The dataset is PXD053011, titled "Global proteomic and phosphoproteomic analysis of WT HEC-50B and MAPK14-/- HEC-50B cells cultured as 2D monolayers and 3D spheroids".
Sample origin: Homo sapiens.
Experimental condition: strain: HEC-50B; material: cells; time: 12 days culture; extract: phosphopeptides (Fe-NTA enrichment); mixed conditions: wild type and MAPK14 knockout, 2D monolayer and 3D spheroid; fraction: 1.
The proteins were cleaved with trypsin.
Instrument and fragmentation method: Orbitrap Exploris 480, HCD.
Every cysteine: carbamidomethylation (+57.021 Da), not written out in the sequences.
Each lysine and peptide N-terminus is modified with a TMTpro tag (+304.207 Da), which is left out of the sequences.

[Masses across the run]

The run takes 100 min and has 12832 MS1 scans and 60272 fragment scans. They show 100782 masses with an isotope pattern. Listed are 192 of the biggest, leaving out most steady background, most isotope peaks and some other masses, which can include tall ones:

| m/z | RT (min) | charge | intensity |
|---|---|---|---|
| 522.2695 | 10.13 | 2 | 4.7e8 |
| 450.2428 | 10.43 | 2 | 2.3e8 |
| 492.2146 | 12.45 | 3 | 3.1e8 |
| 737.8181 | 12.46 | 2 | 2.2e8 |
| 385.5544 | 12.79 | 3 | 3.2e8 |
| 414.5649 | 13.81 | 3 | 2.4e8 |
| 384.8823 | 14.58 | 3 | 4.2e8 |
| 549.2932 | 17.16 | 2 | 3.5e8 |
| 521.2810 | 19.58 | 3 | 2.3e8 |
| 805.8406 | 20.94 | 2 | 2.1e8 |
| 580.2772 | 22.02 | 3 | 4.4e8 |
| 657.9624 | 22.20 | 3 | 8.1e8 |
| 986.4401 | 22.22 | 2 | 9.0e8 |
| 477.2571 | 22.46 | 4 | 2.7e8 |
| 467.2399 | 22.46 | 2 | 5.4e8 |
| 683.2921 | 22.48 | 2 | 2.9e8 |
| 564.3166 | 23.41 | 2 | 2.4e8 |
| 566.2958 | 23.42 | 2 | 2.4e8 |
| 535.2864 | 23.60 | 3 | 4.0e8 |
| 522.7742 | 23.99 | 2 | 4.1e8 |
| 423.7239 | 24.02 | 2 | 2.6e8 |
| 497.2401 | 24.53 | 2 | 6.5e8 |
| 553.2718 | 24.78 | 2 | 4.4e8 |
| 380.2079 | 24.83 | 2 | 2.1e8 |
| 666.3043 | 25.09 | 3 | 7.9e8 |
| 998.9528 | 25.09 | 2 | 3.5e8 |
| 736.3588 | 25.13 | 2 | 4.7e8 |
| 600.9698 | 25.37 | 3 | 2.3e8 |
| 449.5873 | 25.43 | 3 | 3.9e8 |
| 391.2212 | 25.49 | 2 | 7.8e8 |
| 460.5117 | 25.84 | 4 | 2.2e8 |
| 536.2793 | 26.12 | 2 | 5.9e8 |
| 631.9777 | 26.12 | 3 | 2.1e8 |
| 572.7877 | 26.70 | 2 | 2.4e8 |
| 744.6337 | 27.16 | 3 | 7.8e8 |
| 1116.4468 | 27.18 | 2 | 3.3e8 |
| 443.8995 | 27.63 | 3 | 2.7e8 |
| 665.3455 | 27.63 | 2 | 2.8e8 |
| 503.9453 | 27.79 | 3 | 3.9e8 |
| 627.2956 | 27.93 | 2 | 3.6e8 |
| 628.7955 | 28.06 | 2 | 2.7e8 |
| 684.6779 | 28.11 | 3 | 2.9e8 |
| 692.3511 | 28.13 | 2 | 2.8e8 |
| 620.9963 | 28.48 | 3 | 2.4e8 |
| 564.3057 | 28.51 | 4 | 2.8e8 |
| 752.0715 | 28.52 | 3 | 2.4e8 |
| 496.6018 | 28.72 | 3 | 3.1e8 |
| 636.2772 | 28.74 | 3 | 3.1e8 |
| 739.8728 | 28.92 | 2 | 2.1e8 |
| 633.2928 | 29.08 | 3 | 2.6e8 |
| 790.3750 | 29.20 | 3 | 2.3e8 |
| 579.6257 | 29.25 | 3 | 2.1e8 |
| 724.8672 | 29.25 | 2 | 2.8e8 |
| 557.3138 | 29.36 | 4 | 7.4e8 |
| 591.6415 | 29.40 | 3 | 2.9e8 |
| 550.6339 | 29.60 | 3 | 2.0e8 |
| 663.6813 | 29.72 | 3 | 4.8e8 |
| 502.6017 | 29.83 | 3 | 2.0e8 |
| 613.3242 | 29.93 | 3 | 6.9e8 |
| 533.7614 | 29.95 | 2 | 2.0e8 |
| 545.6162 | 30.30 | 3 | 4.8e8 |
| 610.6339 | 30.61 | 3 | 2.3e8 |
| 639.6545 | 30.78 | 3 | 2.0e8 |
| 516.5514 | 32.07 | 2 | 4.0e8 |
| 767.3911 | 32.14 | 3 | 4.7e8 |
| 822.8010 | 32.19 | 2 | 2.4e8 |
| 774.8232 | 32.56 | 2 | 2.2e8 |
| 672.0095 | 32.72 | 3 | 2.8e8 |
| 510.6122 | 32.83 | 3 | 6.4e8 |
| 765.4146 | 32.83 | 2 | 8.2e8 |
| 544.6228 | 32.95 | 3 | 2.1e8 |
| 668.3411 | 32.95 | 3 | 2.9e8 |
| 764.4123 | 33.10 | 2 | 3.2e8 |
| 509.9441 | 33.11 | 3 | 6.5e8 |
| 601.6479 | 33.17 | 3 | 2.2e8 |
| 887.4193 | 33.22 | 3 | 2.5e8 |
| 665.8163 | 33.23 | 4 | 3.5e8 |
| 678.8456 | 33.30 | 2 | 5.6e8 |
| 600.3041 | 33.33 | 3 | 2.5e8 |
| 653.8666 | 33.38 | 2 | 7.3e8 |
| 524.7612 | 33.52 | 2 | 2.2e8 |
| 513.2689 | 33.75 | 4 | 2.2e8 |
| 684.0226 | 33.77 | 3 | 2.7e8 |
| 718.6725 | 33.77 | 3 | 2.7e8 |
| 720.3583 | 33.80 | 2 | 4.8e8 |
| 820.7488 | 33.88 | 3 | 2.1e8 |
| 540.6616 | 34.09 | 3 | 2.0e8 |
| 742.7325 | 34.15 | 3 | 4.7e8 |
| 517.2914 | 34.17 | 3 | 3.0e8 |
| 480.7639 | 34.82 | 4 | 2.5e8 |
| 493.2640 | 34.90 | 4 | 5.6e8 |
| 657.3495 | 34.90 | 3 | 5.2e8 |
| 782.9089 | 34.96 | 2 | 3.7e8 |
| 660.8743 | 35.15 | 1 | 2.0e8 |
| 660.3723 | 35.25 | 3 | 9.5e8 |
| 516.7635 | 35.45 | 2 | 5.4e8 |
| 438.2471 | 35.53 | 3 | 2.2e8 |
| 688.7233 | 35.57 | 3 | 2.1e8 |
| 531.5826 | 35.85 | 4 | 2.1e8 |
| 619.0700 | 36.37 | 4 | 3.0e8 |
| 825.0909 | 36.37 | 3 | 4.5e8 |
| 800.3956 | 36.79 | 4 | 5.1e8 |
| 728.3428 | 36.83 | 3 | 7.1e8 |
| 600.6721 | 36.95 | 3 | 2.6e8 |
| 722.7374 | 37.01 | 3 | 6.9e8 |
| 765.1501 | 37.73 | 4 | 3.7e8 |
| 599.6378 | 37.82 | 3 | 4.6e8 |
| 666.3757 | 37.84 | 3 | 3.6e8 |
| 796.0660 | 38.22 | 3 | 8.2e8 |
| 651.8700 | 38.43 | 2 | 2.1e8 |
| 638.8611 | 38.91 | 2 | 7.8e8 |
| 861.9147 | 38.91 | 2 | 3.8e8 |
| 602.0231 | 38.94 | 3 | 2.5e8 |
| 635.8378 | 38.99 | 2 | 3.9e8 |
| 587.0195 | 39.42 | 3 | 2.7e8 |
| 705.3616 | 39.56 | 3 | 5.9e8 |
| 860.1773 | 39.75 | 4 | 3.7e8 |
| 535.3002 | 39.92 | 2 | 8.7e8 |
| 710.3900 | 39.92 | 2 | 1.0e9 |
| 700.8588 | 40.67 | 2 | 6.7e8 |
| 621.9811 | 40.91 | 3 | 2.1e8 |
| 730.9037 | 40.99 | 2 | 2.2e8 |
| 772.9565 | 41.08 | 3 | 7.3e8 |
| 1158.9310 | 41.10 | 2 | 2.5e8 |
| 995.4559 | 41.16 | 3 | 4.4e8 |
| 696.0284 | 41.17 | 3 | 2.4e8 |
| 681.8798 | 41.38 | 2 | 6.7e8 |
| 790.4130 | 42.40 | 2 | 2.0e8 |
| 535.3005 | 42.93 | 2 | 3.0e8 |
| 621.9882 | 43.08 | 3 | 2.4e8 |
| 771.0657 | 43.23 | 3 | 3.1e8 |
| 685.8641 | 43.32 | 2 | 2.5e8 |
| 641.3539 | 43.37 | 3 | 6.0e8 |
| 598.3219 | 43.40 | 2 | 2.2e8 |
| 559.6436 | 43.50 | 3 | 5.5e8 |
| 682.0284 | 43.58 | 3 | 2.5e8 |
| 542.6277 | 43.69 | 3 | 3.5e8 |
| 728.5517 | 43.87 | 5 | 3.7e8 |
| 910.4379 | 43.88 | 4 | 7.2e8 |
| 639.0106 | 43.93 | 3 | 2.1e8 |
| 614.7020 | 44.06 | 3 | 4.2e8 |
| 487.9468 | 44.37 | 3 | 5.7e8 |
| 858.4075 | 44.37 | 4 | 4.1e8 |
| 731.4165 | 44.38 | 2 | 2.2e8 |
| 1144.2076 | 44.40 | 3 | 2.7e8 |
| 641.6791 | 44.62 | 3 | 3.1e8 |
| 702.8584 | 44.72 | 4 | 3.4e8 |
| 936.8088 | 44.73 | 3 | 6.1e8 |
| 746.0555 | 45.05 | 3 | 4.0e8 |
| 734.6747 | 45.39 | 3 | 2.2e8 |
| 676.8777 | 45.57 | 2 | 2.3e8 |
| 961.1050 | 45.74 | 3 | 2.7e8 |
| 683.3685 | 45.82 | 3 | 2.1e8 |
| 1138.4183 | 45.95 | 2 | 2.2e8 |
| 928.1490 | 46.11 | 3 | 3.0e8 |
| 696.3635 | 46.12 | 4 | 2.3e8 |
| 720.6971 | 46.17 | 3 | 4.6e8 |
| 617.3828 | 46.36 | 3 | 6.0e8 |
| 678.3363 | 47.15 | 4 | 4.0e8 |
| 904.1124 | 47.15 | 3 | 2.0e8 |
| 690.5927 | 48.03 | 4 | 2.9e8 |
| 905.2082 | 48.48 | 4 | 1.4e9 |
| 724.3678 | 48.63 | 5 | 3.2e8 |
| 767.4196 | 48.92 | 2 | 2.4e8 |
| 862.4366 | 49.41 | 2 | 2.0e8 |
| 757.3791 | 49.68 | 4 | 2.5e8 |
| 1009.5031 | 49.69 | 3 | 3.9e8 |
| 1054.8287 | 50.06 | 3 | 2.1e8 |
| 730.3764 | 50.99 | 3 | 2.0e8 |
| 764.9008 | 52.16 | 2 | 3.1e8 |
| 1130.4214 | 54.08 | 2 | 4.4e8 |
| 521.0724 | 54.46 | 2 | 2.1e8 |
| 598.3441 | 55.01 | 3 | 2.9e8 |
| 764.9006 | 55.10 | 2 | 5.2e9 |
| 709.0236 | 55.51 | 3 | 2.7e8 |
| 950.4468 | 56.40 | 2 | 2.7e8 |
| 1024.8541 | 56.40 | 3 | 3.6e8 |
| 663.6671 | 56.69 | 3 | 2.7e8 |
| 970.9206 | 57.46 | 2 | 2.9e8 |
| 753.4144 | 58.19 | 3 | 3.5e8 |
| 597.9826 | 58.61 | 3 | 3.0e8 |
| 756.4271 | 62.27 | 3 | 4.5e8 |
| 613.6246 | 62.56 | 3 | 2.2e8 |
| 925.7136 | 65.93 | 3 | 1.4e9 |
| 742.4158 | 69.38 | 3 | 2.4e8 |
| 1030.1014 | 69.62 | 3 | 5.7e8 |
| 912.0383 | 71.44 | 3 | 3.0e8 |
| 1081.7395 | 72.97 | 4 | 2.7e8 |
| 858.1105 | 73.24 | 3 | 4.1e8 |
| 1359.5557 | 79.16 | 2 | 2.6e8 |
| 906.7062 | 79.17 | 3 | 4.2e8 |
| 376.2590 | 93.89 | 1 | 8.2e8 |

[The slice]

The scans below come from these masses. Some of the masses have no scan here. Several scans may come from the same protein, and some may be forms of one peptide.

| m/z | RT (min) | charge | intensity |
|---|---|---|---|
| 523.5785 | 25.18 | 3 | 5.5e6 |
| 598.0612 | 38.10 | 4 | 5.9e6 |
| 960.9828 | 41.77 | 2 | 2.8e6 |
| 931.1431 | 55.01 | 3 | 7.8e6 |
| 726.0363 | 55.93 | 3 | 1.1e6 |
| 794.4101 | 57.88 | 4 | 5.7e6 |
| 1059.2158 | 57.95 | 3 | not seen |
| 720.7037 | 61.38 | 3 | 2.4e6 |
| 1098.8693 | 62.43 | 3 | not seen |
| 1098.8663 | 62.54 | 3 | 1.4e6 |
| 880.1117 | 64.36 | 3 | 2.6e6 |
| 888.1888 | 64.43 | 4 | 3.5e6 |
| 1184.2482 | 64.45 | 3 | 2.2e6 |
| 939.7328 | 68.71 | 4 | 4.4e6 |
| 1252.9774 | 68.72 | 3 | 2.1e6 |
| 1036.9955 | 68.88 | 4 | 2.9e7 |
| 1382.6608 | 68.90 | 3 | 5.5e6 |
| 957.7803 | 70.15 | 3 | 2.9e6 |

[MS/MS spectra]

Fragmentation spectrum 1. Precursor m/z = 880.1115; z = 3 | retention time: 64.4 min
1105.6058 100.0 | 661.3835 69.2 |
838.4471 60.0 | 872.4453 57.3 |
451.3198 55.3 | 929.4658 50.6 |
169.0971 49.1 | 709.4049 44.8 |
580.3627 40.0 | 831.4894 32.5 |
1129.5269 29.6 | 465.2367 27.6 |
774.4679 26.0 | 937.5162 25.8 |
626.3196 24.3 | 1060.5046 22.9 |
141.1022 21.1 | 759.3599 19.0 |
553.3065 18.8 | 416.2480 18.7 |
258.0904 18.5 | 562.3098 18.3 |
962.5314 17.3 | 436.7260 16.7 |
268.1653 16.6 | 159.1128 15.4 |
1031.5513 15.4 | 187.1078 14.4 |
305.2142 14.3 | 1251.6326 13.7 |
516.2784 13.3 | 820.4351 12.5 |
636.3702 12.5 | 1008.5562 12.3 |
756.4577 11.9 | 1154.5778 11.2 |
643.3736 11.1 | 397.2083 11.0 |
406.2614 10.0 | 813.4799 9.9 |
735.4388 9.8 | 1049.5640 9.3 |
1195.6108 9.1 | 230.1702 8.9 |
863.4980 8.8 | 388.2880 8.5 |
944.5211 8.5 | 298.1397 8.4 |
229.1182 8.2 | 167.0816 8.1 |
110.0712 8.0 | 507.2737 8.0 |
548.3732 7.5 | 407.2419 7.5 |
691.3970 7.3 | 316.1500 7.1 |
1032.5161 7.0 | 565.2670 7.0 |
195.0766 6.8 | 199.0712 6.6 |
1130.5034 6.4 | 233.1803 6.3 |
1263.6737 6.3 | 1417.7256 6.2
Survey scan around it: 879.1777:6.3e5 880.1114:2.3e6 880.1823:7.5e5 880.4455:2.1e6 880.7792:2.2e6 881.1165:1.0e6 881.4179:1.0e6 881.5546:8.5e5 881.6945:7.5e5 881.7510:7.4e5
Identified fragments:
451.3198 y1
580.3627 y2
709.4049 y3
838.4471 y4
937.5162 y5
1008.5562 y6
1105.6058 y7
553.3065 y7++
1263.6737 y9
406.2614 b1
759.3599 b4
872.4453 b5
929.4658 b6
1060.5046 b7
691.3970 y3-H2O
820.4351 y4-H2O
562.3098 b3-H3PO4
661.3835 b4-H3PO4
774.4679 b5-H3PO4
831.4894 b6-H3PO4
962.5314 b7-H3PO4
1049.5640 b8-H3PO4
1129.5269 b8-H2O
1032.5161 a7
141.1022 int(AP-CO)
159.1128 int(SV-CO)
169.0971 int(AP)
187.1078 int(SV)
229.1182 int(VE)
268.1653 int(PAV)
298.1397 int(SVE-H2O)
316.1500 int(SVE)
397.2083 int(PAVE)
305.2142 whole tag
Possible peptides:
  TSS[Phospho]VLGMSVESAPAVEEEK | toss-up
  TS[Phospho]SVLGMSVESAPAVEEEK | toss-up
Localization is not certain.

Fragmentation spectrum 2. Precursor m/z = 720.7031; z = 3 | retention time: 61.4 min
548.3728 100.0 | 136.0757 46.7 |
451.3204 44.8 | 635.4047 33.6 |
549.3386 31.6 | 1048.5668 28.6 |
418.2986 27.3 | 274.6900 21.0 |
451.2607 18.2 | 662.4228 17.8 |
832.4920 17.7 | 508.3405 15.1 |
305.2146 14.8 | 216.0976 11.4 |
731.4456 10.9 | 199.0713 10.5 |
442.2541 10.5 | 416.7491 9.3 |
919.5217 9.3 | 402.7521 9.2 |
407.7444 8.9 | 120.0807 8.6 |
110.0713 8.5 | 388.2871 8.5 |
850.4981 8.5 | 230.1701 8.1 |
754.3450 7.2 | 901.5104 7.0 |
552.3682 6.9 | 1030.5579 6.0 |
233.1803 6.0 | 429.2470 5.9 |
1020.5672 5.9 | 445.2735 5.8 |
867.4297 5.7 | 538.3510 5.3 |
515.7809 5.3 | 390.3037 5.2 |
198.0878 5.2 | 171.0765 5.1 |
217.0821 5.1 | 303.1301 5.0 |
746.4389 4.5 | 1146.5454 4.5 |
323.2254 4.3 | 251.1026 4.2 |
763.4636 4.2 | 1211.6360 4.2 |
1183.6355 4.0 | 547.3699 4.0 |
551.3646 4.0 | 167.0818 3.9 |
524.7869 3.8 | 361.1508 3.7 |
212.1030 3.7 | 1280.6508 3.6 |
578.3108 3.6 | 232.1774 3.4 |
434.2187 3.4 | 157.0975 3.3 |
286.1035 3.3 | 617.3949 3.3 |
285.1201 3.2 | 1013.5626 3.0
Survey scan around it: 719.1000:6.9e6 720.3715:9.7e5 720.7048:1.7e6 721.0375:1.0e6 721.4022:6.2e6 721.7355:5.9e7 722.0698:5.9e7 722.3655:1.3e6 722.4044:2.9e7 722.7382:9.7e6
Identified fragments:
451.3204 y1
548.3728 y2
274.6900 y2++
635.4047 y3
763.4636 y4
850.4981 y5
1013.5626 y6
418.2986 b1
549.3386 b2
662.4228 b3
1146.5454 b7
617.3949 y3-H2O
746.4389 y4-NH3
416.7491 y5-H2O++
731.4456 b4-H3PO4
832.4920 b5-H3PO4
919.5217 b6-H3PO4
1048.5668 b7-H3PO4
1211.6360 b8-H3PO4
390.3037 a1
198.0878 int(SQ-H2O)
199.0713 int(SE-H2O)
216.0976 int(SQ)
217.0821 int(SE)
251.1026 int(YS)
285.1201 int(SQS-H2O)
303.1301 int(SQS)
136.0757 Imm-Y
305.2146 whole tag
Possible peptides:
  LMLS[Phospho]TSEYSQSPK isolated at M+1 | likely
  LMLST[Phospho]SEYSQSPK isolated at M+1 | long shot
Localization is not certain.

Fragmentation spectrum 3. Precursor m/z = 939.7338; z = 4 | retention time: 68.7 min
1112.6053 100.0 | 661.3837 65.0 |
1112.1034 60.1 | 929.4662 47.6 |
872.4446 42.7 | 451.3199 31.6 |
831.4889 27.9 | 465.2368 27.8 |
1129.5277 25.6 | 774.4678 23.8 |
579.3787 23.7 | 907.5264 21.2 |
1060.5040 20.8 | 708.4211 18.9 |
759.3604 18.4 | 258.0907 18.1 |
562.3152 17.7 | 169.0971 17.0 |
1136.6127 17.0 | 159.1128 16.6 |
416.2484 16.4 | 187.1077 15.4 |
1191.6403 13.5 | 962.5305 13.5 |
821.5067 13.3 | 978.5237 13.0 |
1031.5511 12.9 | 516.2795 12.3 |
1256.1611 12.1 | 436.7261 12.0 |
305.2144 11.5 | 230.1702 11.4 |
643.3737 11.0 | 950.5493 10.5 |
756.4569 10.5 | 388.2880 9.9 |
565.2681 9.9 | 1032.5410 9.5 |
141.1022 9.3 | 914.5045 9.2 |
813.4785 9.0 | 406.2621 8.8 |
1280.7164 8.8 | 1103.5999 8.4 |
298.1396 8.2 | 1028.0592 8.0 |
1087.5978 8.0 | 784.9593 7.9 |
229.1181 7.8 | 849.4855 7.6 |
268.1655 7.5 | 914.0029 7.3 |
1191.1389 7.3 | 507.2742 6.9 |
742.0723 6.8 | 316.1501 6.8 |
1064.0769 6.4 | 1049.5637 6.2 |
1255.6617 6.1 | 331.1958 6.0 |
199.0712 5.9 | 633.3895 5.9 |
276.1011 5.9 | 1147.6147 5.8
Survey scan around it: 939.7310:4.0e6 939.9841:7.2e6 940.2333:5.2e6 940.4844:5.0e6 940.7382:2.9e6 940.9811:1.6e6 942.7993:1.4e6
Identified fragments:
451.3199 y1
579.3787 y2
708.4211 y3
821.5067 y4
950.5493 y5
1136.6127 y7
784.9593 y8++
849.4855 y9++
914.0029 y10++
978.5237 y11++
1028.0592 y12++
1112.1034 y14++
1147.6147 y15++
1191.1389 y16++
1255.6617 y17++
406.2621 b1
759.3604 b4
872.4446 b5
929.4662 b6
1060.5040 b7
1103.5999 y14-NH3++
562.3152 b3-H3PO4
661.3837 b4-H3PO4
774.4678 b5-H3PO4
831.4889 b6-H3PO4
962.5305 b7-H3PO4
1049.5637 b8-H3PO4
1129.5277 b8-H2O
141.1022 int(AP-CO)
159.1128 int(SV-CO)
169.0971 int(AP)
187.1077 int(SV)
229.1181 int(VE)
258.0907 int(GMS-H2O)
268.1655 int(PAV)
276.1011 int(GMS)
298.1396 int(SVE-H2O)
316.1501 int(SVE)
305.2144 whole tag
914.5045 y10++ isotope
1112.6053 y14++ isotope
1191.6403 y16++ isotope
1256.1611 y17++ isotope
Possible peptides:
  TS[Phospho]SVLGMSVESAPAVEEEKGEELEQK | toss-up
  TSS[Phospho]VLGMSVESAPAVEEEKGEELEQK | toss-up
Localization is not certain.

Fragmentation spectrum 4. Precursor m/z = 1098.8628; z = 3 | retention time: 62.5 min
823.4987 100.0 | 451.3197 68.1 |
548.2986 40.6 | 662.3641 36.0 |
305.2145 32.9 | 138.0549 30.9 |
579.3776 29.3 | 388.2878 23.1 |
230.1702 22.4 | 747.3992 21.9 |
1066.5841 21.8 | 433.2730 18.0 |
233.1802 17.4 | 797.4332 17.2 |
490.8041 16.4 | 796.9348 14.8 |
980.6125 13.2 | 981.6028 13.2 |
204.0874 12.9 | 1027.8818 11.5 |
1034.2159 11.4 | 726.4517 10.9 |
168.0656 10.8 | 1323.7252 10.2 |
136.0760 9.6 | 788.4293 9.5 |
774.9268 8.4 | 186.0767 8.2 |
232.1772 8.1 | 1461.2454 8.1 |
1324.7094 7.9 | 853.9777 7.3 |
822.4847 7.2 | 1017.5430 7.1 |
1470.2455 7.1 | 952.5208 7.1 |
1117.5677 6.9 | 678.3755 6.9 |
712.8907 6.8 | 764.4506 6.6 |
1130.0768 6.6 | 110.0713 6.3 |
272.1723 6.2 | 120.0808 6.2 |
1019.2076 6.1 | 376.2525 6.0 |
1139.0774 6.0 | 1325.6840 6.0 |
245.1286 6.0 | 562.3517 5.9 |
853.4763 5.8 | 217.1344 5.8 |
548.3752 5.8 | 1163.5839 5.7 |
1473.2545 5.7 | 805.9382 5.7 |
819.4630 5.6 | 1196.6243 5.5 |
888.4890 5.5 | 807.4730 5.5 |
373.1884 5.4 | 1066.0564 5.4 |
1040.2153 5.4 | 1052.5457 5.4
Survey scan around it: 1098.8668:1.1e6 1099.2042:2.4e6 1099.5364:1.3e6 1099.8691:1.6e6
Identified fragments:
451.3197 y1
579.3776 y2
726.4517 y3
823.4987 y4
1066.5841 y7
433.2730 b1
548.2986 b2
490.8041 b3++
1323.7252 b6
662.3641 b6++
712.8907 b7++
562.3517 y2-NH3
747.3992 b8-H3PO4++
796.9348 b9-H3PO4++
853.4763 b10-H3PO4++
217.1344 int(PF-CO)
245.1286 int(PF)
373.1884 int(PFQ)
120.0808 Imm-F
305.2145 whole tag
797.4332 b9-H3PO4++ isotope
853.9777 b10-H3PO4++ isotope
Possible peptides:
  QDKPMDTS[Phospho]VLS[Phospho]EEGGEPFQK | very likely
  QDKPMDT[Phospho]SVLS[Phospho]EEGGEPFQK | long shot
Localization is not certain.

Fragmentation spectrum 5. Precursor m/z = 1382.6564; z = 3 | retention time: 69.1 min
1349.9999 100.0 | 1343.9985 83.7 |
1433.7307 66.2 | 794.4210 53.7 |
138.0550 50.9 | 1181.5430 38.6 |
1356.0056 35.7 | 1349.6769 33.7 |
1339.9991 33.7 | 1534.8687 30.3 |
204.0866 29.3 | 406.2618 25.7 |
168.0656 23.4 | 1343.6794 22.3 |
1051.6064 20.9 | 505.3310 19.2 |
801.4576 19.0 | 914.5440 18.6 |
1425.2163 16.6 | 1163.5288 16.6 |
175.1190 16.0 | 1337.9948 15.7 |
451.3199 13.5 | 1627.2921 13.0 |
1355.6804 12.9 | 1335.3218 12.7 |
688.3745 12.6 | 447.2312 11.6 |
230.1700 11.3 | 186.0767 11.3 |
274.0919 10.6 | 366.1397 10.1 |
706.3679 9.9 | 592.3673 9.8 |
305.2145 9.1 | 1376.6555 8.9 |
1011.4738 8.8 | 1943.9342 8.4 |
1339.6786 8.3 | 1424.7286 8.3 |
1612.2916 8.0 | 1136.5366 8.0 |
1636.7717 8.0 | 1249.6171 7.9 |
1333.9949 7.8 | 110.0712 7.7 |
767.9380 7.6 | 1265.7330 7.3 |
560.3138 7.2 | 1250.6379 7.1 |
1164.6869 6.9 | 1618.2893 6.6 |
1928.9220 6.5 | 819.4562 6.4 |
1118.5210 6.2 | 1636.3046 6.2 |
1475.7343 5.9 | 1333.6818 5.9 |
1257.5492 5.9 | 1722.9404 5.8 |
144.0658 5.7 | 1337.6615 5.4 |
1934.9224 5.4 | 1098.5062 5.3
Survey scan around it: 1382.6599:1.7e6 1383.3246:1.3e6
Identified fragments:
175.1190 y1
447.2312 y4
560.3138 y5
688.3745 y6
801.4576 y7
914.5440 y8
1051.6064 y9
1164.6869 y10
1265.7330 y11
1534.8687 y14
767.9380 y14++
1722.9404 y16
1433.7307 y27++
406.2618 b1
505.3310 b2
592.3673 b3
794.4210 b5
1011.4738 b7
1098.5062 b8
1424.7286 y27-H2O++
1425.2163 y27-NH3++
1627.2921 y31-H3PO4++
1181.5430 b9-H3PO4
1349.6769 p-H3PO4+++
1376.6555 p-NH3+++
110.0712 Imm-H
305.2145 whole tag
1349.9999 p-H3PO4+++ isotope
Possible peptides:
  TVSSDGCST[Phospho]PSREEGGCSLASTPATTLHLLQLSGQR isolated at M+1 | very likely

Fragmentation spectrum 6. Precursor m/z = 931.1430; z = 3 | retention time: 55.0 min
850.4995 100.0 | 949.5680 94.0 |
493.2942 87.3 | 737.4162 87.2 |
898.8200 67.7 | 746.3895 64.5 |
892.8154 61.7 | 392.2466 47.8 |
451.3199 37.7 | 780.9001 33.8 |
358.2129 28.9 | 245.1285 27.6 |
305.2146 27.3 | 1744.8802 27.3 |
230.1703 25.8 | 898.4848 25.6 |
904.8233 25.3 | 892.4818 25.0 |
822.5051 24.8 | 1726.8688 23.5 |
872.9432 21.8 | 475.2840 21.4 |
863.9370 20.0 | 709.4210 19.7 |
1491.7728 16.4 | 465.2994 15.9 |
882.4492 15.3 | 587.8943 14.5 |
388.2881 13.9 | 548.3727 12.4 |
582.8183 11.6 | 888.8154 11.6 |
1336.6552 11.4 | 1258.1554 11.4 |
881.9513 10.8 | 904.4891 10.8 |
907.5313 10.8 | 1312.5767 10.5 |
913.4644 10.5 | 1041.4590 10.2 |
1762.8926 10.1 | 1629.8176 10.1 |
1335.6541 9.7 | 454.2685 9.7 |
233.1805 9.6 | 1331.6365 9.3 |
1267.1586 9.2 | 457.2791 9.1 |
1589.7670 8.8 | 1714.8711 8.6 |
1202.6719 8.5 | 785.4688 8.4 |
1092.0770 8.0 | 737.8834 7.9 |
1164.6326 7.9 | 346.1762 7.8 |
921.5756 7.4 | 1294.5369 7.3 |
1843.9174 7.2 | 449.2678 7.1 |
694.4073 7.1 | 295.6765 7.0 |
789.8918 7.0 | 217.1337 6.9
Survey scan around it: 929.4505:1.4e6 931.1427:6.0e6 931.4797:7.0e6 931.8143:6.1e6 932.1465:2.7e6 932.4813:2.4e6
Identified fragments:
451.3199 y1
694.4073 y3
907.5313 y5
454.2685 y5++
1164.6326 y7
582.8183 y7++
1491.7728 y10
746.3895 y10++
392.2466 b1
493.2942 b2
737.4162 b4
850.4995 b5
949.5680 b6
737.8834 y10-NH3++
780.9001 y11-H3PO4++
1744.8802 y13-H3PO4
872.9432 y13-H3PO4++
475.2840 b2-H2O
1202.6719 b9-H3PO4
465.2994 a2
709.4210 a4
822.5051 a5
921.5756 a6
898.4848 p-H3PO4+++
217.1337 int(PF-CO)
245.1285 int(PF)
346.1762 int(TPF)
358.2129 int(PFI)
457.2791 int(PFIV)
305.2146 whole tag
898.8200 p-H3PO4+++ isotope
Possible peptides:
  STPFIVPSS[Phospho]PTEQEGRQDK | very likely

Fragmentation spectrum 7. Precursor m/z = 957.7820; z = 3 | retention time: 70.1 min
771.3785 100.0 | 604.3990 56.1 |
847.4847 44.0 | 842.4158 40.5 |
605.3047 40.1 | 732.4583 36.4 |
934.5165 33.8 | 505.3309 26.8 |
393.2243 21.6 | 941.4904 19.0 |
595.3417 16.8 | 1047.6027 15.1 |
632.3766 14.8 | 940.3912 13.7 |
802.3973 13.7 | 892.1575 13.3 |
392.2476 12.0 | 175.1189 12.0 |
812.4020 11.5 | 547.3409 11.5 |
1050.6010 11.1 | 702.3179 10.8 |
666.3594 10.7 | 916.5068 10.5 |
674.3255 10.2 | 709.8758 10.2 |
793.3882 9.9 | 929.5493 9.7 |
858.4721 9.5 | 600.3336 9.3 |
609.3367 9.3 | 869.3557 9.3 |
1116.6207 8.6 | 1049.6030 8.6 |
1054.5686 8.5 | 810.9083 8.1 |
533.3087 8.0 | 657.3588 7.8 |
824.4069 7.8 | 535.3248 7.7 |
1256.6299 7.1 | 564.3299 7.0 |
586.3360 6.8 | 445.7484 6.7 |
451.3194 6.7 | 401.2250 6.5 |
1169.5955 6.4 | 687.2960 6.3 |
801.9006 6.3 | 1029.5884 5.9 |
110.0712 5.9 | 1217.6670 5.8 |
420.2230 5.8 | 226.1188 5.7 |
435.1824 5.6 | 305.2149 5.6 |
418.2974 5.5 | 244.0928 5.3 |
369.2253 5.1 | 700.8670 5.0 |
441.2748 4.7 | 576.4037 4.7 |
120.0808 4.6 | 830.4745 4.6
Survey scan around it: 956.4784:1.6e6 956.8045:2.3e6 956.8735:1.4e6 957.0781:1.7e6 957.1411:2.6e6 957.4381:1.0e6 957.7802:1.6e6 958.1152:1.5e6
Identified fragments:
175.1189 y1
393.2243 y3
605.3047 y5
869.3557 y7
435.1824 y7++
940.3912 y8
392.2476 b1
505.3309 b2
604.3990 b3
732.4583 b4
847.4847 b5
934.5165 b6
1047.6027 b7
674.3255 y6-H3PO4
771.3785 y7-H3PO4
842.4158 y8-H3PO4
941.4904 y9-H3PO4
1054.5686 y10-H3PO4
1169.5955 y11-H3PO4
1256.6299 y12-H3PO4
916.5068 b6-H2O
1029.5884 b7-H2O
1116.6207 b8-H3PO4
1217.6670 b9-H3PO4
576.4037 a3
244.0928 int(QD)
120.0808 Imm-F
305.2149 whole tag
Possible peptides:
  SLVQDSLS[Phospho]TNSSDLVAPS[Phospho]PDAFR isolated at M+1 | likely
  SLVQDSLST[Phospho]NSSDLVAPS[Phospho]PDAFR isolated at M+1 | long shot
Localization is not certain.

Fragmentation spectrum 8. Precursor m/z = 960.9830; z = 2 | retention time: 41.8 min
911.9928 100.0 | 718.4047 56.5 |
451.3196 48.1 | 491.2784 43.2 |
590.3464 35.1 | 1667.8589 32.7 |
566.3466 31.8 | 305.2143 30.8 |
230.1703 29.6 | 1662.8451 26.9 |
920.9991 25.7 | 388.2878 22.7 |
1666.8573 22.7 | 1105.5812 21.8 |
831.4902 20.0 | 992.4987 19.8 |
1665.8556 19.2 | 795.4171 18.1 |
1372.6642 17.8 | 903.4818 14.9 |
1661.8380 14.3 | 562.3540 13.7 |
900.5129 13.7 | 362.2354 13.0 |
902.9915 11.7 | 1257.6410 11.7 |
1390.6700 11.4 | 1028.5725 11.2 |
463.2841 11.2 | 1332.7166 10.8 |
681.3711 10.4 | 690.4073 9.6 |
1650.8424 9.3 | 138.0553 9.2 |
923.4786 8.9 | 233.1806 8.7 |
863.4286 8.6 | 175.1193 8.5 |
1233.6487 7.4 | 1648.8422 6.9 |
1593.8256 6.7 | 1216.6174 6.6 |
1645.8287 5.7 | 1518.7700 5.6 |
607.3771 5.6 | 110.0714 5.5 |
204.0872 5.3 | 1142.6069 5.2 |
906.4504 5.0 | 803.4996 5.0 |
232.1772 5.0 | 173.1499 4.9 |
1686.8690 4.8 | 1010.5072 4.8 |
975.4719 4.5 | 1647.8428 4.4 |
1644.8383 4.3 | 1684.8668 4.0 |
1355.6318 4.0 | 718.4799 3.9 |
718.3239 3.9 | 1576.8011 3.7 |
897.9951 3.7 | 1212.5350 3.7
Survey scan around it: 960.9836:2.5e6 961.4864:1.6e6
Identified fragments:
451.3196 y1
566.3466 y2
681.3711 y3
795.4171 y4
923.4786 y5
362.2354 b1
491.2784 b2
590.3464 b3
718.4047 b4
831.4902 b5
906.4504 y5-NH3
992.4987 y6-H3PO4
1105.5812 y7-H3PO4
1233.6487 y8-H3PO4
1332.7166 y9-H3PO4
900.5129 b6-H3PO4
1028.5725 b7-H3PO4
1142.6069 b8-H3PO4
1257.6410 b9-H3PO4
1372.6642 b10-H3PO4
463.2841 a2
562.3540 a3
690.4073 a4
803.4996 a5
911.9928 p-H3PO4++
305.2143 whole tag
Possible peptides:
  GEVQLS[Phospho]QNDDK | near certain

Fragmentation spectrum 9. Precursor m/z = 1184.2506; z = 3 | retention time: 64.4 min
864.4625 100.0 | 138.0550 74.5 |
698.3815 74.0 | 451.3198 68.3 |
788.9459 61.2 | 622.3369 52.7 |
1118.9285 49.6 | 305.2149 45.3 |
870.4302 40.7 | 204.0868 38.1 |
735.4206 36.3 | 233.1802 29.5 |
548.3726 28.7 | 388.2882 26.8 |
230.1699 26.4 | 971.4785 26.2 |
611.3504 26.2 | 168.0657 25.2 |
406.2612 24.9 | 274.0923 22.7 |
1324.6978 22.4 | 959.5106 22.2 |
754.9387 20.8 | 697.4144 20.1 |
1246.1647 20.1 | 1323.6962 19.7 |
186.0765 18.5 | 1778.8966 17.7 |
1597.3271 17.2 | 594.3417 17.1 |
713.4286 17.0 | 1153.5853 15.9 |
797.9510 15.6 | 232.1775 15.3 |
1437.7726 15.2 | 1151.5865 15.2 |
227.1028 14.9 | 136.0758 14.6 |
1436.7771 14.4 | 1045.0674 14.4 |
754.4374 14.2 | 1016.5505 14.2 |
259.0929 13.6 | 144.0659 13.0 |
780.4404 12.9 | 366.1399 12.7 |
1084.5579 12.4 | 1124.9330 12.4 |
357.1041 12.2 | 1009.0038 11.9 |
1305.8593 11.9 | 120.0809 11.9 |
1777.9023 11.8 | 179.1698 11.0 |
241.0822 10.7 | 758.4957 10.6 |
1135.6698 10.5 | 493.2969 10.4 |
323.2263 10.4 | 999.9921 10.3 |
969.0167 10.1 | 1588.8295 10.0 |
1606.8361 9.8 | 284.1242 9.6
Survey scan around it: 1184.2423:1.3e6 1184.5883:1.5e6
Identified fragments:
451.3198 y1
611.3504 y2
698.3815 y3
870.4302 y5
971.4785 y6
1084.5579 y7
406.2612 b1
493.2969 b2
622.3369 b3
735.4206 b4
864.4625 b5
697.4144 b7++
754.4374 b8++
1153.5853 y8-H3PO4
1323.6962 y10-H3PO4
1436.7771 y11-H3PO4
1777.9023 y14-H3PO4
788.9459 b9-H3PO4++
959.5106 b12-H3PO4++
594.3417 a3
227.1028 int(EP)
305.2149 whole tag
754.9387 b8++ isotope
1324.6978 y10-H3PO4 isotope
1437.7726 y11-H3PO4 isotope
1778.8966 y14-H3PO4 isotope
Possible peptides:
  TSEIEPKNS[Phospho]PEDLGLS[Phospho]LTGDSCK isolated at M+1 | near certain

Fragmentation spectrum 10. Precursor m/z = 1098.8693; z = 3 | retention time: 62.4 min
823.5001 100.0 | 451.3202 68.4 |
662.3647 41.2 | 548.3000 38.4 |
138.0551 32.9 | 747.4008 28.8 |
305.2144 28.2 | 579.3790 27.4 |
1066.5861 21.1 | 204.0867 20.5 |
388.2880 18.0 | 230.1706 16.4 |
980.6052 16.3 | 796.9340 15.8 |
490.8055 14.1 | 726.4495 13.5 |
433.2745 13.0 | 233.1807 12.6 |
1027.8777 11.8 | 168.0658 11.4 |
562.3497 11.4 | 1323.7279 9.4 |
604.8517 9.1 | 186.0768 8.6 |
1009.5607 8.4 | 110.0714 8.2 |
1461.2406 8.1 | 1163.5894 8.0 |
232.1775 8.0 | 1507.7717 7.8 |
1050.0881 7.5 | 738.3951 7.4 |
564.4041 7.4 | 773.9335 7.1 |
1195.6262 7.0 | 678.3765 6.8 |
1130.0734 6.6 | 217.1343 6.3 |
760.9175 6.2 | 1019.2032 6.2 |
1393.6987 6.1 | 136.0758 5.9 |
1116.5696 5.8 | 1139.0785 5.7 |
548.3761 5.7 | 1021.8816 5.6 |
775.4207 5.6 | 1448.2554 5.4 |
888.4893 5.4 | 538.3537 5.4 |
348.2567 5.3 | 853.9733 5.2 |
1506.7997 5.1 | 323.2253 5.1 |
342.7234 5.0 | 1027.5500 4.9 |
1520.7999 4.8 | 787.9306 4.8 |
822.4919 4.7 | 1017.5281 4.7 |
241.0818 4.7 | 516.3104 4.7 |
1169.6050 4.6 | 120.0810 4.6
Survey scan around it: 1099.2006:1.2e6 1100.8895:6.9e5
The same precursor as scan 4 and at about the same time. The peaks in common include that scan's b3++, b6, b6++, y1, y2, y3, y4 and y7.
Identified fragments:
451.3202 y1
579.3790 y2
726.4495 y3
823.5001 y4
1009.5607 y6
1066.5861 y7
1195.6262 y8
433.2745 b1
548.3000 b2
980.6052 b3
490.8055 b3++
604.8517 b5++
1323.7279 b6
662.3647 b6++
562.3497 y2-NH3
1393.6987 y10-H3PO4
747.4008 b8-H3PO4++
796.9340 b9-H3PO4++
120.0810 Imm-F
305.2144 whole tag
Possible peptides:
  QDKPMDTS[Phospho]VLS[Phospho]EEGGEPFQK | likely
  QDKPMDT[Phospho]SVLS[Phospho]EEGGEPFQK | long shot
Localization is not certain.

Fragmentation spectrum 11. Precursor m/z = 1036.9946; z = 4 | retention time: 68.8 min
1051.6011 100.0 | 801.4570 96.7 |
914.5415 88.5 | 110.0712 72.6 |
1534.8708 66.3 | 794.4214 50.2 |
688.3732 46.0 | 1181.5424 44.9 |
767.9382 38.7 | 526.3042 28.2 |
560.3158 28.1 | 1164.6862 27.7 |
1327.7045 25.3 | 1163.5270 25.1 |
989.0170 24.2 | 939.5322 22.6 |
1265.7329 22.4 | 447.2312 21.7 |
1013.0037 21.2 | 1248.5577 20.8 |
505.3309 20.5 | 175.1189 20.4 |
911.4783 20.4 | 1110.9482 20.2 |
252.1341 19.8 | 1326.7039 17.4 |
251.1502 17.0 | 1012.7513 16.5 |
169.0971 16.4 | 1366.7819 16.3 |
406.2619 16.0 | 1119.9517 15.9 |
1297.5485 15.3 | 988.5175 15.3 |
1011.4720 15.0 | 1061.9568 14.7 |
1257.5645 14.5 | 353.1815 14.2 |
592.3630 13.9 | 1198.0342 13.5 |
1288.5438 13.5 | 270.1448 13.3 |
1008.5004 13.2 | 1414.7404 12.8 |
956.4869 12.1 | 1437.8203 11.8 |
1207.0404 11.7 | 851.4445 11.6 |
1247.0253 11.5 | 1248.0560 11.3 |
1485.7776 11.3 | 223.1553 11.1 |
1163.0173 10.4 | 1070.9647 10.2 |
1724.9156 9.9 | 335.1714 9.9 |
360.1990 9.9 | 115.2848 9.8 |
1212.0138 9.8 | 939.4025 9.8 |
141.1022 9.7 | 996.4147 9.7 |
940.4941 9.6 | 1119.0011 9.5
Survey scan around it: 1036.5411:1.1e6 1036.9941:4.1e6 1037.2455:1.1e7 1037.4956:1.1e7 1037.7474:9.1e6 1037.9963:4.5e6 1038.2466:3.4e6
Identified fragments:
175.1189 y1
360.1990 y3
447.2312 y4
560.3158 y5
688.3732 y6
801.4570 y7
914.5415 y8
1051.6011 y9
526.3042 y9++
1164.6862 y10
1265.7329 y11
1366.7819 y12
1437.8203 y13
1534.8708 y14
767.9382 y14++
406.2619 b1
505.3309 b2
592.3630 b3
794.4214 b5
851.4445 b6
1011.4720 b7
939.4025 b14++
996.4147 b16++
1119.9517 b18++
1212.0138 b20++
1181.5424 b9-H3PO4
1070.9647 b18-H3PO4++
1110.9482 b18-H2O++
1163.0173 b20-H3PO4++
1247.0253 b21-NH3++
1297.5485 b22-NH3++
141.1022 int(PA-CO)
169.0971 int(PA)
223.1553 int(LH-CO)
251.1502 int(LH)
252.1341 int(TPA-H2O)
270.1448 int(TPA)
110.0712 Imm-H
1163.5270 b20-H3PO4++ isotope
Possible peptides:
  TVSSDGCST[Phospho]PSREEGGCSLASTPATTLHLLQLSGQR | toss-up
  TVSSDGCS[Phospho]TPSREEGGCSLASTPATTLHLLQLSGQR | toss-up
  TVSSDGCSTPS[Phospho]REEGGCSLASTPATTLHLLQLSGQR | long shot
Localization is not certain.

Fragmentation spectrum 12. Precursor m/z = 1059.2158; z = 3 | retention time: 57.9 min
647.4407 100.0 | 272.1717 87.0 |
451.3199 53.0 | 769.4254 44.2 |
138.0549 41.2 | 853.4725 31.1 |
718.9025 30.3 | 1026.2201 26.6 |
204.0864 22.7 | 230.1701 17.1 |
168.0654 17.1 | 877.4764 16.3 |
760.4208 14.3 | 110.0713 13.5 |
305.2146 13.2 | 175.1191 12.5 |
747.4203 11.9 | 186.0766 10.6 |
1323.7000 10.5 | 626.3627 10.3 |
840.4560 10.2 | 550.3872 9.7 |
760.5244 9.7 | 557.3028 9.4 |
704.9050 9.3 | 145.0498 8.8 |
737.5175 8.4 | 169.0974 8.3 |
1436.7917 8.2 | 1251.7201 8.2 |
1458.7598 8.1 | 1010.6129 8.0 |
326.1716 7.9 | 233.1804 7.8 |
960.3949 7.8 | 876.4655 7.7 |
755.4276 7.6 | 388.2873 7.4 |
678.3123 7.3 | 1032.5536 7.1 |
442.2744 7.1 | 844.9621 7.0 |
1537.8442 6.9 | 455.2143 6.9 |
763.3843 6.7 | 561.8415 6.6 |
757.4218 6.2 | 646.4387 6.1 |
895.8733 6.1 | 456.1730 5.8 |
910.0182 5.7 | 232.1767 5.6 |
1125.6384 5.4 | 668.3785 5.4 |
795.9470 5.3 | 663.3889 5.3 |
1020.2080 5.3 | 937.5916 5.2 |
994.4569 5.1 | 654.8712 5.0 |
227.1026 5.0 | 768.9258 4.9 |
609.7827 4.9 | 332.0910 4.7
Identified fragments:
451.3199 y1
668.3785 y3
769.4254 y4
840.4560 y5
877.4764 y13++
1010.6129 b4
1125.6384 b5
1323.7000 b7-H3PO4
1026.2201 p-H3PO4+++
305.2146 whole tag
Possible peptides:
  TKGDDT[Phospho]DTRDDISILATGCK isolated at M+1 | likely

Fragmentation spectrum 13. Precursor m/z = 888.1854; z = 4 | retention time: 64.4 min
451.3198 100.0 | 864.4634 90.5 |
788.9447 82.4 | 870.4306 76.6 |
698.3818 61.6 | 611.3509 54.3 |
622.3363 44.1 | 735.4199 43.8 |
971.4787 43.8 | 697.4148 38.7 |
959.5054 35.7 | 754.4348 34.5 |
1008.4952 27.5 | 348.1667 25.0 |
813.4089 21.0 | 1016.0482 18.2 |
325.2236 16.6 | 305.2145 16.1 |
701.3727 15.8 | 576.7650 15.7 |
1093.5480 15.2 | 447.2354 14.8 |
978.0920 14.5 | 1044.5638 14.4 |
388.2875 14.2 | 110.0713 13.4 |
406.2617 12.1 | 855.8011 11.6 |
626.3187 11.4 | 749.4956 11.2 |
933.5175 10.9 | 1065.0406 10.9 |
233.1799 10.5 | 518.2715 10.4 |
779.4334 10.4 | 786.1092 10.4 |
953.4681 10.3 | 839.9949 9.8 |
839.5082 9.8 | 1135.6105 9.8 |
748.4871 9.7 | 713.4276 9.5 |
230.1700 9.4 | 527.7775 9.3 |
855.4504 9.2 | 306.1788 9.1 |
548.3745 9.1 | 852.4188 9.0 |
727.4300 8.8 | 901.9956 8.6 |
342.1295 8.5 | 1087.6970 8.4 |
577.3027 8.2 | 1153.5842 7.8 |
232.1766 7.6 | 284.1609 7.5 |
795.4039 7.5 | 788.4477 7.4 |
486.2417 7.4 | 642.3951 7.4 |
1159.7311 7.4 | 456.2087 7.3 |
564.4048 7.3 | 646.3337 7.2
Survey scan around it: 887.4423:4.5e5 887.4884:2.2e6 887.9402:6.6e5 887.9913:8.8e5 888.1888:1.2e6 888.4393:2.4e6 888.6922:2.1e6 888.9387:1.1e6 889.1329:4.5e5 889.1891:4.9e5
Identified fragments:
451.3198 y1
611.3509 y2
306.1788 y2++
698.3818 y3
813.4089 y4
870.4306 y5
971.4787 y6
486.2417 y6++
406.2617 b1
622.3363 b3
735.4199 b4
864.4634 b5
697.4148 b7++
754.4348 b8++
1008.4952 b12++
1065.0406 b13++
1093.5480 b14++
795.4039 y4-H2O
852.4188 y5-H2O
953.4681 y6-H2O
1153.5842 y8-H3PO4
788.9447 b9-H3PO4++
901.9956 b11-H3PO4++
959.5054 b12-H3PO4++
1016.0482 b13-H3PO4++
1044.5638 b14-H3PO4++
342.1295 int(PED)
305.2145 whole tag
Possible peptides:
  TSEIEPKNS[Phospho]PEDLGLS[Phospho]LTGDSCK | near certain

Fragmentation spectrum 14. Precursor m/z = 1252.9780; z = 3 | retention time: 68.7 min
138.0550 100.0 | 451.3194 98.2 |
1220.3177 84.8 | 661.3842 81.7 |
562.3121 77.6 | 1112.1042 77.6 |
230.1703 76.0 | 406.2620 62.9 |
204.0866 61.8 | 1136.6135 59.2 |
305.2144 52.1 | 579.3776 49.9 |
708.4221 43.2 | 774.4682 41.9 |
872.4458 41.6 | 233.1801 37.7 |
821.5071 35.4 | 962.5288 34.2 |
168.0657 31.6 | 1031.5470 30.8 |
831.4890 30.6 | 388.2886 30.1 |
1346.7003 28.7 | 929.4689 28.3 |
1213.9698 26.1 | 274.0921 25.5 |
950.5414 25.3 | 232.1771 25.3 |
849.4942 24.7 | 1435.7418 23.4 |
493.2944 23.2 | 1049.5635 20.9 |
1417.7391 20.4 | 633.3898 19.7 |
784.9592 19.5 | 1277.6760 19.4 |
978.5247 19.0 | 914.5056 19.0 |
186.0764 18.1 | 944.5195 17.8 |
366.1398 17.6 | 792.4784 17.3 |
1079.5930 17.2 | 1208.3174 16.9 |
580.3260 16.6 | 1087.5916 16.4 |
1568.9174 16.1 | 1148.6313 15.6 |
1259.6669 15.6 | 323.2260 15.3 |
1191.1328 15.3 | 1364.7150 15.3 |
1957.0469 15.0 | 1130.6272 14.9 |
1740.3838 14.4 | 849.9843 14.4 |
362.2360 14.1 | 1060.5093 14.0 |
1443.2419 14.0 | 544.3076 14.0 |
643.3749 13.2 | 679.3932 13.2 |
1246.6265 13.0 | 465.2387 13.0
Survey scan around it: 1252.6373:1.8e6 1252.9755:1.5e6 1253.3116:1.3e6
Identified fragments:
451.3194 y1
579.3776 y2
708.4221 y3
821.5071 y4
950.5414 y5
1079.5930 y6
1136.6135 y7
1568.9174 y8
784.9592 y8++
978.5247 y11++
1112.1042 y14++
1191.1328 y16++
406.2620 b1
493.2944 b2
872.4458 b5
929.4689 b6
1060.5093 b7
562.3121 b3-H3PO4
661.3842 b4-H3PO4
774.4682 b5-H3PO4
831.4890 b6-H3PO4
962.5288 b7-H3PO4
1049.5635 b8-H3PO4
1148.6313 b9-H3PO4
1277.6760 b10-H3PO4
1364.7150 b11-H3PO4
1435.7418 b12-H3PO4
305.2144 whole tag
Possible peptides:
  TSS[Phospho]VLGMSVESAPAVEEEKGEELEQK isolated at M+1 | very likely

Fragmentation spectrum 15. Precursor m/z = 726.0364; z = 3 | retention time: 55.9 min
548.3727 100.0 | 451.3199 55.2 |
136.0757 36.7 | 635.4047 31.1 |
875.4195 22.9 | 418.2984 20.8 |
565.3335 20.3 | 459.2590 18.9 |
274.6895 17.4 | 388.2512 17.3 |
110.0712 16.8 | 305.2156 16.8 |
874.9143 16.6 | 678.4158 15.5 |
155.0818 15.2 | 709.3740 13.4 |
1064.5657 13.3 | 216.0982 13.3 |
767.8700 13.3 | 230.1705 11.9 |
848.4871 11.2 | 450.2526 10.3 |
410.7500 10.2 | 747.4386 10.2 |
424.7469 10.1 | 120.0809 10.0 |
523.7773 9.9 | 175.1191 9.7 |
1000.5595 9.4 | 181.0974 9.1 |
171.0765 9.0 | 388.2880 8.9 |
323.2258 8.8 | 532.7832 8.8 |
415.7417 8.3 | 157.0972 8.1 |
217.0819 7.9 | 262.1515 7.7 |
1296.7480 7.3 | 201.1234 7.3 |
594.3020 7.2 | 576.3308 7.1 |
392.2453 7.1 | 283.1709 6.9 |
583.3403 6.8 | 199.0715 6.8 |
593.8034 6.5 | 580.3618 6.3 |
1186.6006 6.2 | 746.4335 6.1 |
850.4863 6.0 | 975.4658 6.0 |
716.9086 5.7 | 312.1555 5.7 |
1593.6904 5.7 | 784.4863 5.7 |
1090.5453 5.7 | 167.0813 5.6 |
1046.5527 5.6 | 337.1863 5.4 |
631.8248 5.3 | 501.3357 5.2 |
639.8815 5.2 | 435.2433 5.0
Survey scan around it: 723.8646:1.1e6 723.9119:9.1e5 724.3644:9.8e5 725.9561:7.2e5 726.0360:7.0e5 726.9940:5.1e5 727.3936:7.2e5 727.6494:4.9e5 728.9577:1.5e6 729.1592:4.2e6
Identified fragments:
451.3199 y1
548.3727 y2
274.6895 y2++
635.4047 y3
418.2984 b1
565.3335 b2
678.4158 b3
746.4335 y4-NH3
501.3357 b2-CH4SO
747.4386 b4-H3PO4
848.4871 b5-H3PO4
1064.5657 b7-H3PO4
199.0715 int(SE-H2O)
216.0982 int(SQ)
217.0819 int(SE)
136.0757 Imm-Y
305.2156 whole tag
Possible peptides:
  LM[Oxidation]LS[Phospho]TSEYSQSPK isolated at M+1 | likely
  LM[Oxidation]LST[Phospho]SEYSQSPK isolated at M+1 | long shot
Localization is not certain.

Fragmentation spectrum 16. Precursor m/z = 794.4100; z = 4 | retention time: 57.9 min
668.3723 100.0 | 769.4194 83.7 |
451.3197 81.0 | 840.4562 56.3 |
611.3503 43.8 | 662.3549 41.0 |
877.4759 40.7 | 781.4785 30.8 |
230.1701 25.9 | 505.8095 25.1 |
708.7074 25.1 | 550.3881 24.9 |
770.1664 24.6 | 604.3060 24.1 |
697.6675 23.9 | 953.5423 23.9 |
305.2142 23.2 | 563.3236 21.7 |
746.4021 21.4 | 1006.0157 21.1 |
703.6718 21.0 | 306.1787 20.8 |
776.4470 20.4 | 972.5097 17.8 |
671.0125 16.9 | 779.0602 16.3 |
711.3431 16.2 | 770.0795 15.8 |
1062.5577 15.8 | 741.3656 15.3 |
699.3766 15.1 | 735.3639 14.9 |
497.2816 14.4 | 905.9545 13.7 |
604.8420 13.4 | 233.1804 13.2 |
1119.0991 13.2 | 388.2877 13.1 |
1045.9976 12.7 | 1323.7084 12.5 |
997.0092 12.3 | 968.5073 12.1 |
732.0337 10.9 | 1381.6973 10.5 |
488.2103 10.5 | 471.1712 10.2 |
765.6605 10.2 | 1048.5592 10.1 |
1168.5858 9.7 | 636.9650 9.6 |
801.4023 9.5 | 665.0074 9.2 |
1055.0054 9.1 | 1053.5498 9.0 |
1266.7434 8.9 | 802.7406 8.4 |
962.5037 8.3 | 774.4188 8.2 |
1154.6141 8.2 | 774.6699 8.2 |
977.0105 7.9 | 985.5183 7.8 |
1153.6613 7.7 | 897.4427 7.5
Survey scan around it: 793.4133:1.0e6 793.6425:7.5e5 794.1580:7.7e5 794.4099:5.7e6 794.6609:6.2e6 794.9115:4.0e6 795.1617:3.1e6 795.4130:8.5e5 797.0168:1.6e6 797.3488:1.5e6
Identified fragments:
451.3197 y1
611.3503 y2
306.1787 y2++
668.3723 y3
769.4194 y4
840.4562 y5
953.5423 y6
1153.6613 y8
1266.7434 y9
877.4759 y13++
505.8095 b4++
563.3236 b5++
711.3431 b7++
636.9650 b11+++
1055.0054 b13++
703.6718 b13+++
741.3656 b14+++
779.0602 b15+++
802.7406 b16+++
604.8420 b6-H3PO4++
1323.7084 b7-H3PO4
662.3549 b7-H3PO4++
905.9545 b11-H3PO4++
962.5037 b12-H3PO4++
1006.0157 b13-H3PO4++
1045.9976 b13-H2O++
1062.5577 b14-H3PO4++
1119.0991 b15-H3PO4++
1154.6141 b16-H3PO4++
488.2103 int(DTRD)
305.2142 whole tag
Possible peptides:
  TKGDDT[Phospho]DTRDDISILATGCK | very likely

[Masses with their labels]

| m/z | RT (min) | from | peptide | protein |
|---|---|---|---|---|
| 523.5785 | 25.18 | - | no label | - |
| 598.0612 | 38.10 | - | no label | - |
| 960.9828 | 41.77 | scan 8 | GEVQLS[Phospho]QNDDK | TP53BP1 |
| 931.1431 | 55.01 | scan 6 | STPFIVPSS[Phospho]PTEQEGRQDK | TP53BP1 |
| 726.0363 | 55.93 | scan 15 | LM[Oxidation]LS[Phospho]TSEYSQSPK isolated at M+1 (site uncertain) | TP53BP1 |
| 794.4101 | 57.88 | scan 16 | TKGDDT[Phospho]DTRDDISILATGCK | TP53BP1 |
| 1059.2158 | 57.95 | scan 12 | TKGDDT[Phospho]DTRDDISILATGCK isolated at M+1 (uncertain) | TP53BP1, if the peptide is right |
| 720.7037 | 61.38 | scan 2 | LMLS[Phospho]TSEYSQSPK isolated at M+1 (site uncertain) | TP53BP1 |
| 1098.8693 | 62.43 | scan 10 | QDKPMDTS[Phospho]VLS[Phospho]EEGGEPFQK (site uncertain) | TP53BP1 |
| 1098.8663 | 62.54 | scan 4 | QDKPMDTS[Phospho]VLS[Phospho]EEGGEPFQK (site uncertain) | TP53BP1 |
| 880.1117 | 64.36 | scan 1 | TSS[Phospho]VLGMSVESAPAVEEEK (site uncertain) | TP53BP1 |
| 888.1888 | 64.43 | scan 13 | TSEIEPKNS[Phospho]PEDLGLS[Phospho]LTGDSCK | TP53BP1 |
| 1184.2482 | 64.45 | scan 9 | TSEIEPKNS[Phospho]PEDLGLS[Phospho]LTGDSCK isolated at M+1 | TP53BP1 |
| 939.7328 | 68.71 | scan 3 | TS[Phospho]SVLGMSVESAPAVEEEKGEELEQK (site uncertain) | TP53BP1 |
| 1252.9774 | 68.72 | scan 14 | TSS[Phospho]VLGMSVESAPAVEEEKGEELEQK isolated at M+1 | TP53BP1 |
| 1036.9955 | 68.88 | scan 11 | TVSSDGCST[Phospho]PSREEGGCSLASTPATTLHLLQLSGQR (site uncertain) | TP53BP1 |
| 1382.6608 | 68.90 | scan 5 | TVSSDGCST[Phospho]PSREEGGCSLASTPATTLHLLQLSGQR isolated at M+1 | TP53BP1 |
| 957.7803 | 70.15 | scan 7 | SLVQDSLS[Phospho]TNSSDLVAPS[Phospho]PDAFR isolated at M+1 (site uncertain) | TP53BP1 |

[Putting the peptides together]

- Scans 1, 2, 3, 4, 5, 6, 7, 8, 9, 10, 11, 13, 14, 15 and 16: 10 peptides of TP53-binding protein 1 (TP53BP1, Q12888). These scans cover residues 117-142, 313-407, 492-527 and 575-605 of its 1972 residues. Scan 12 may belong here too.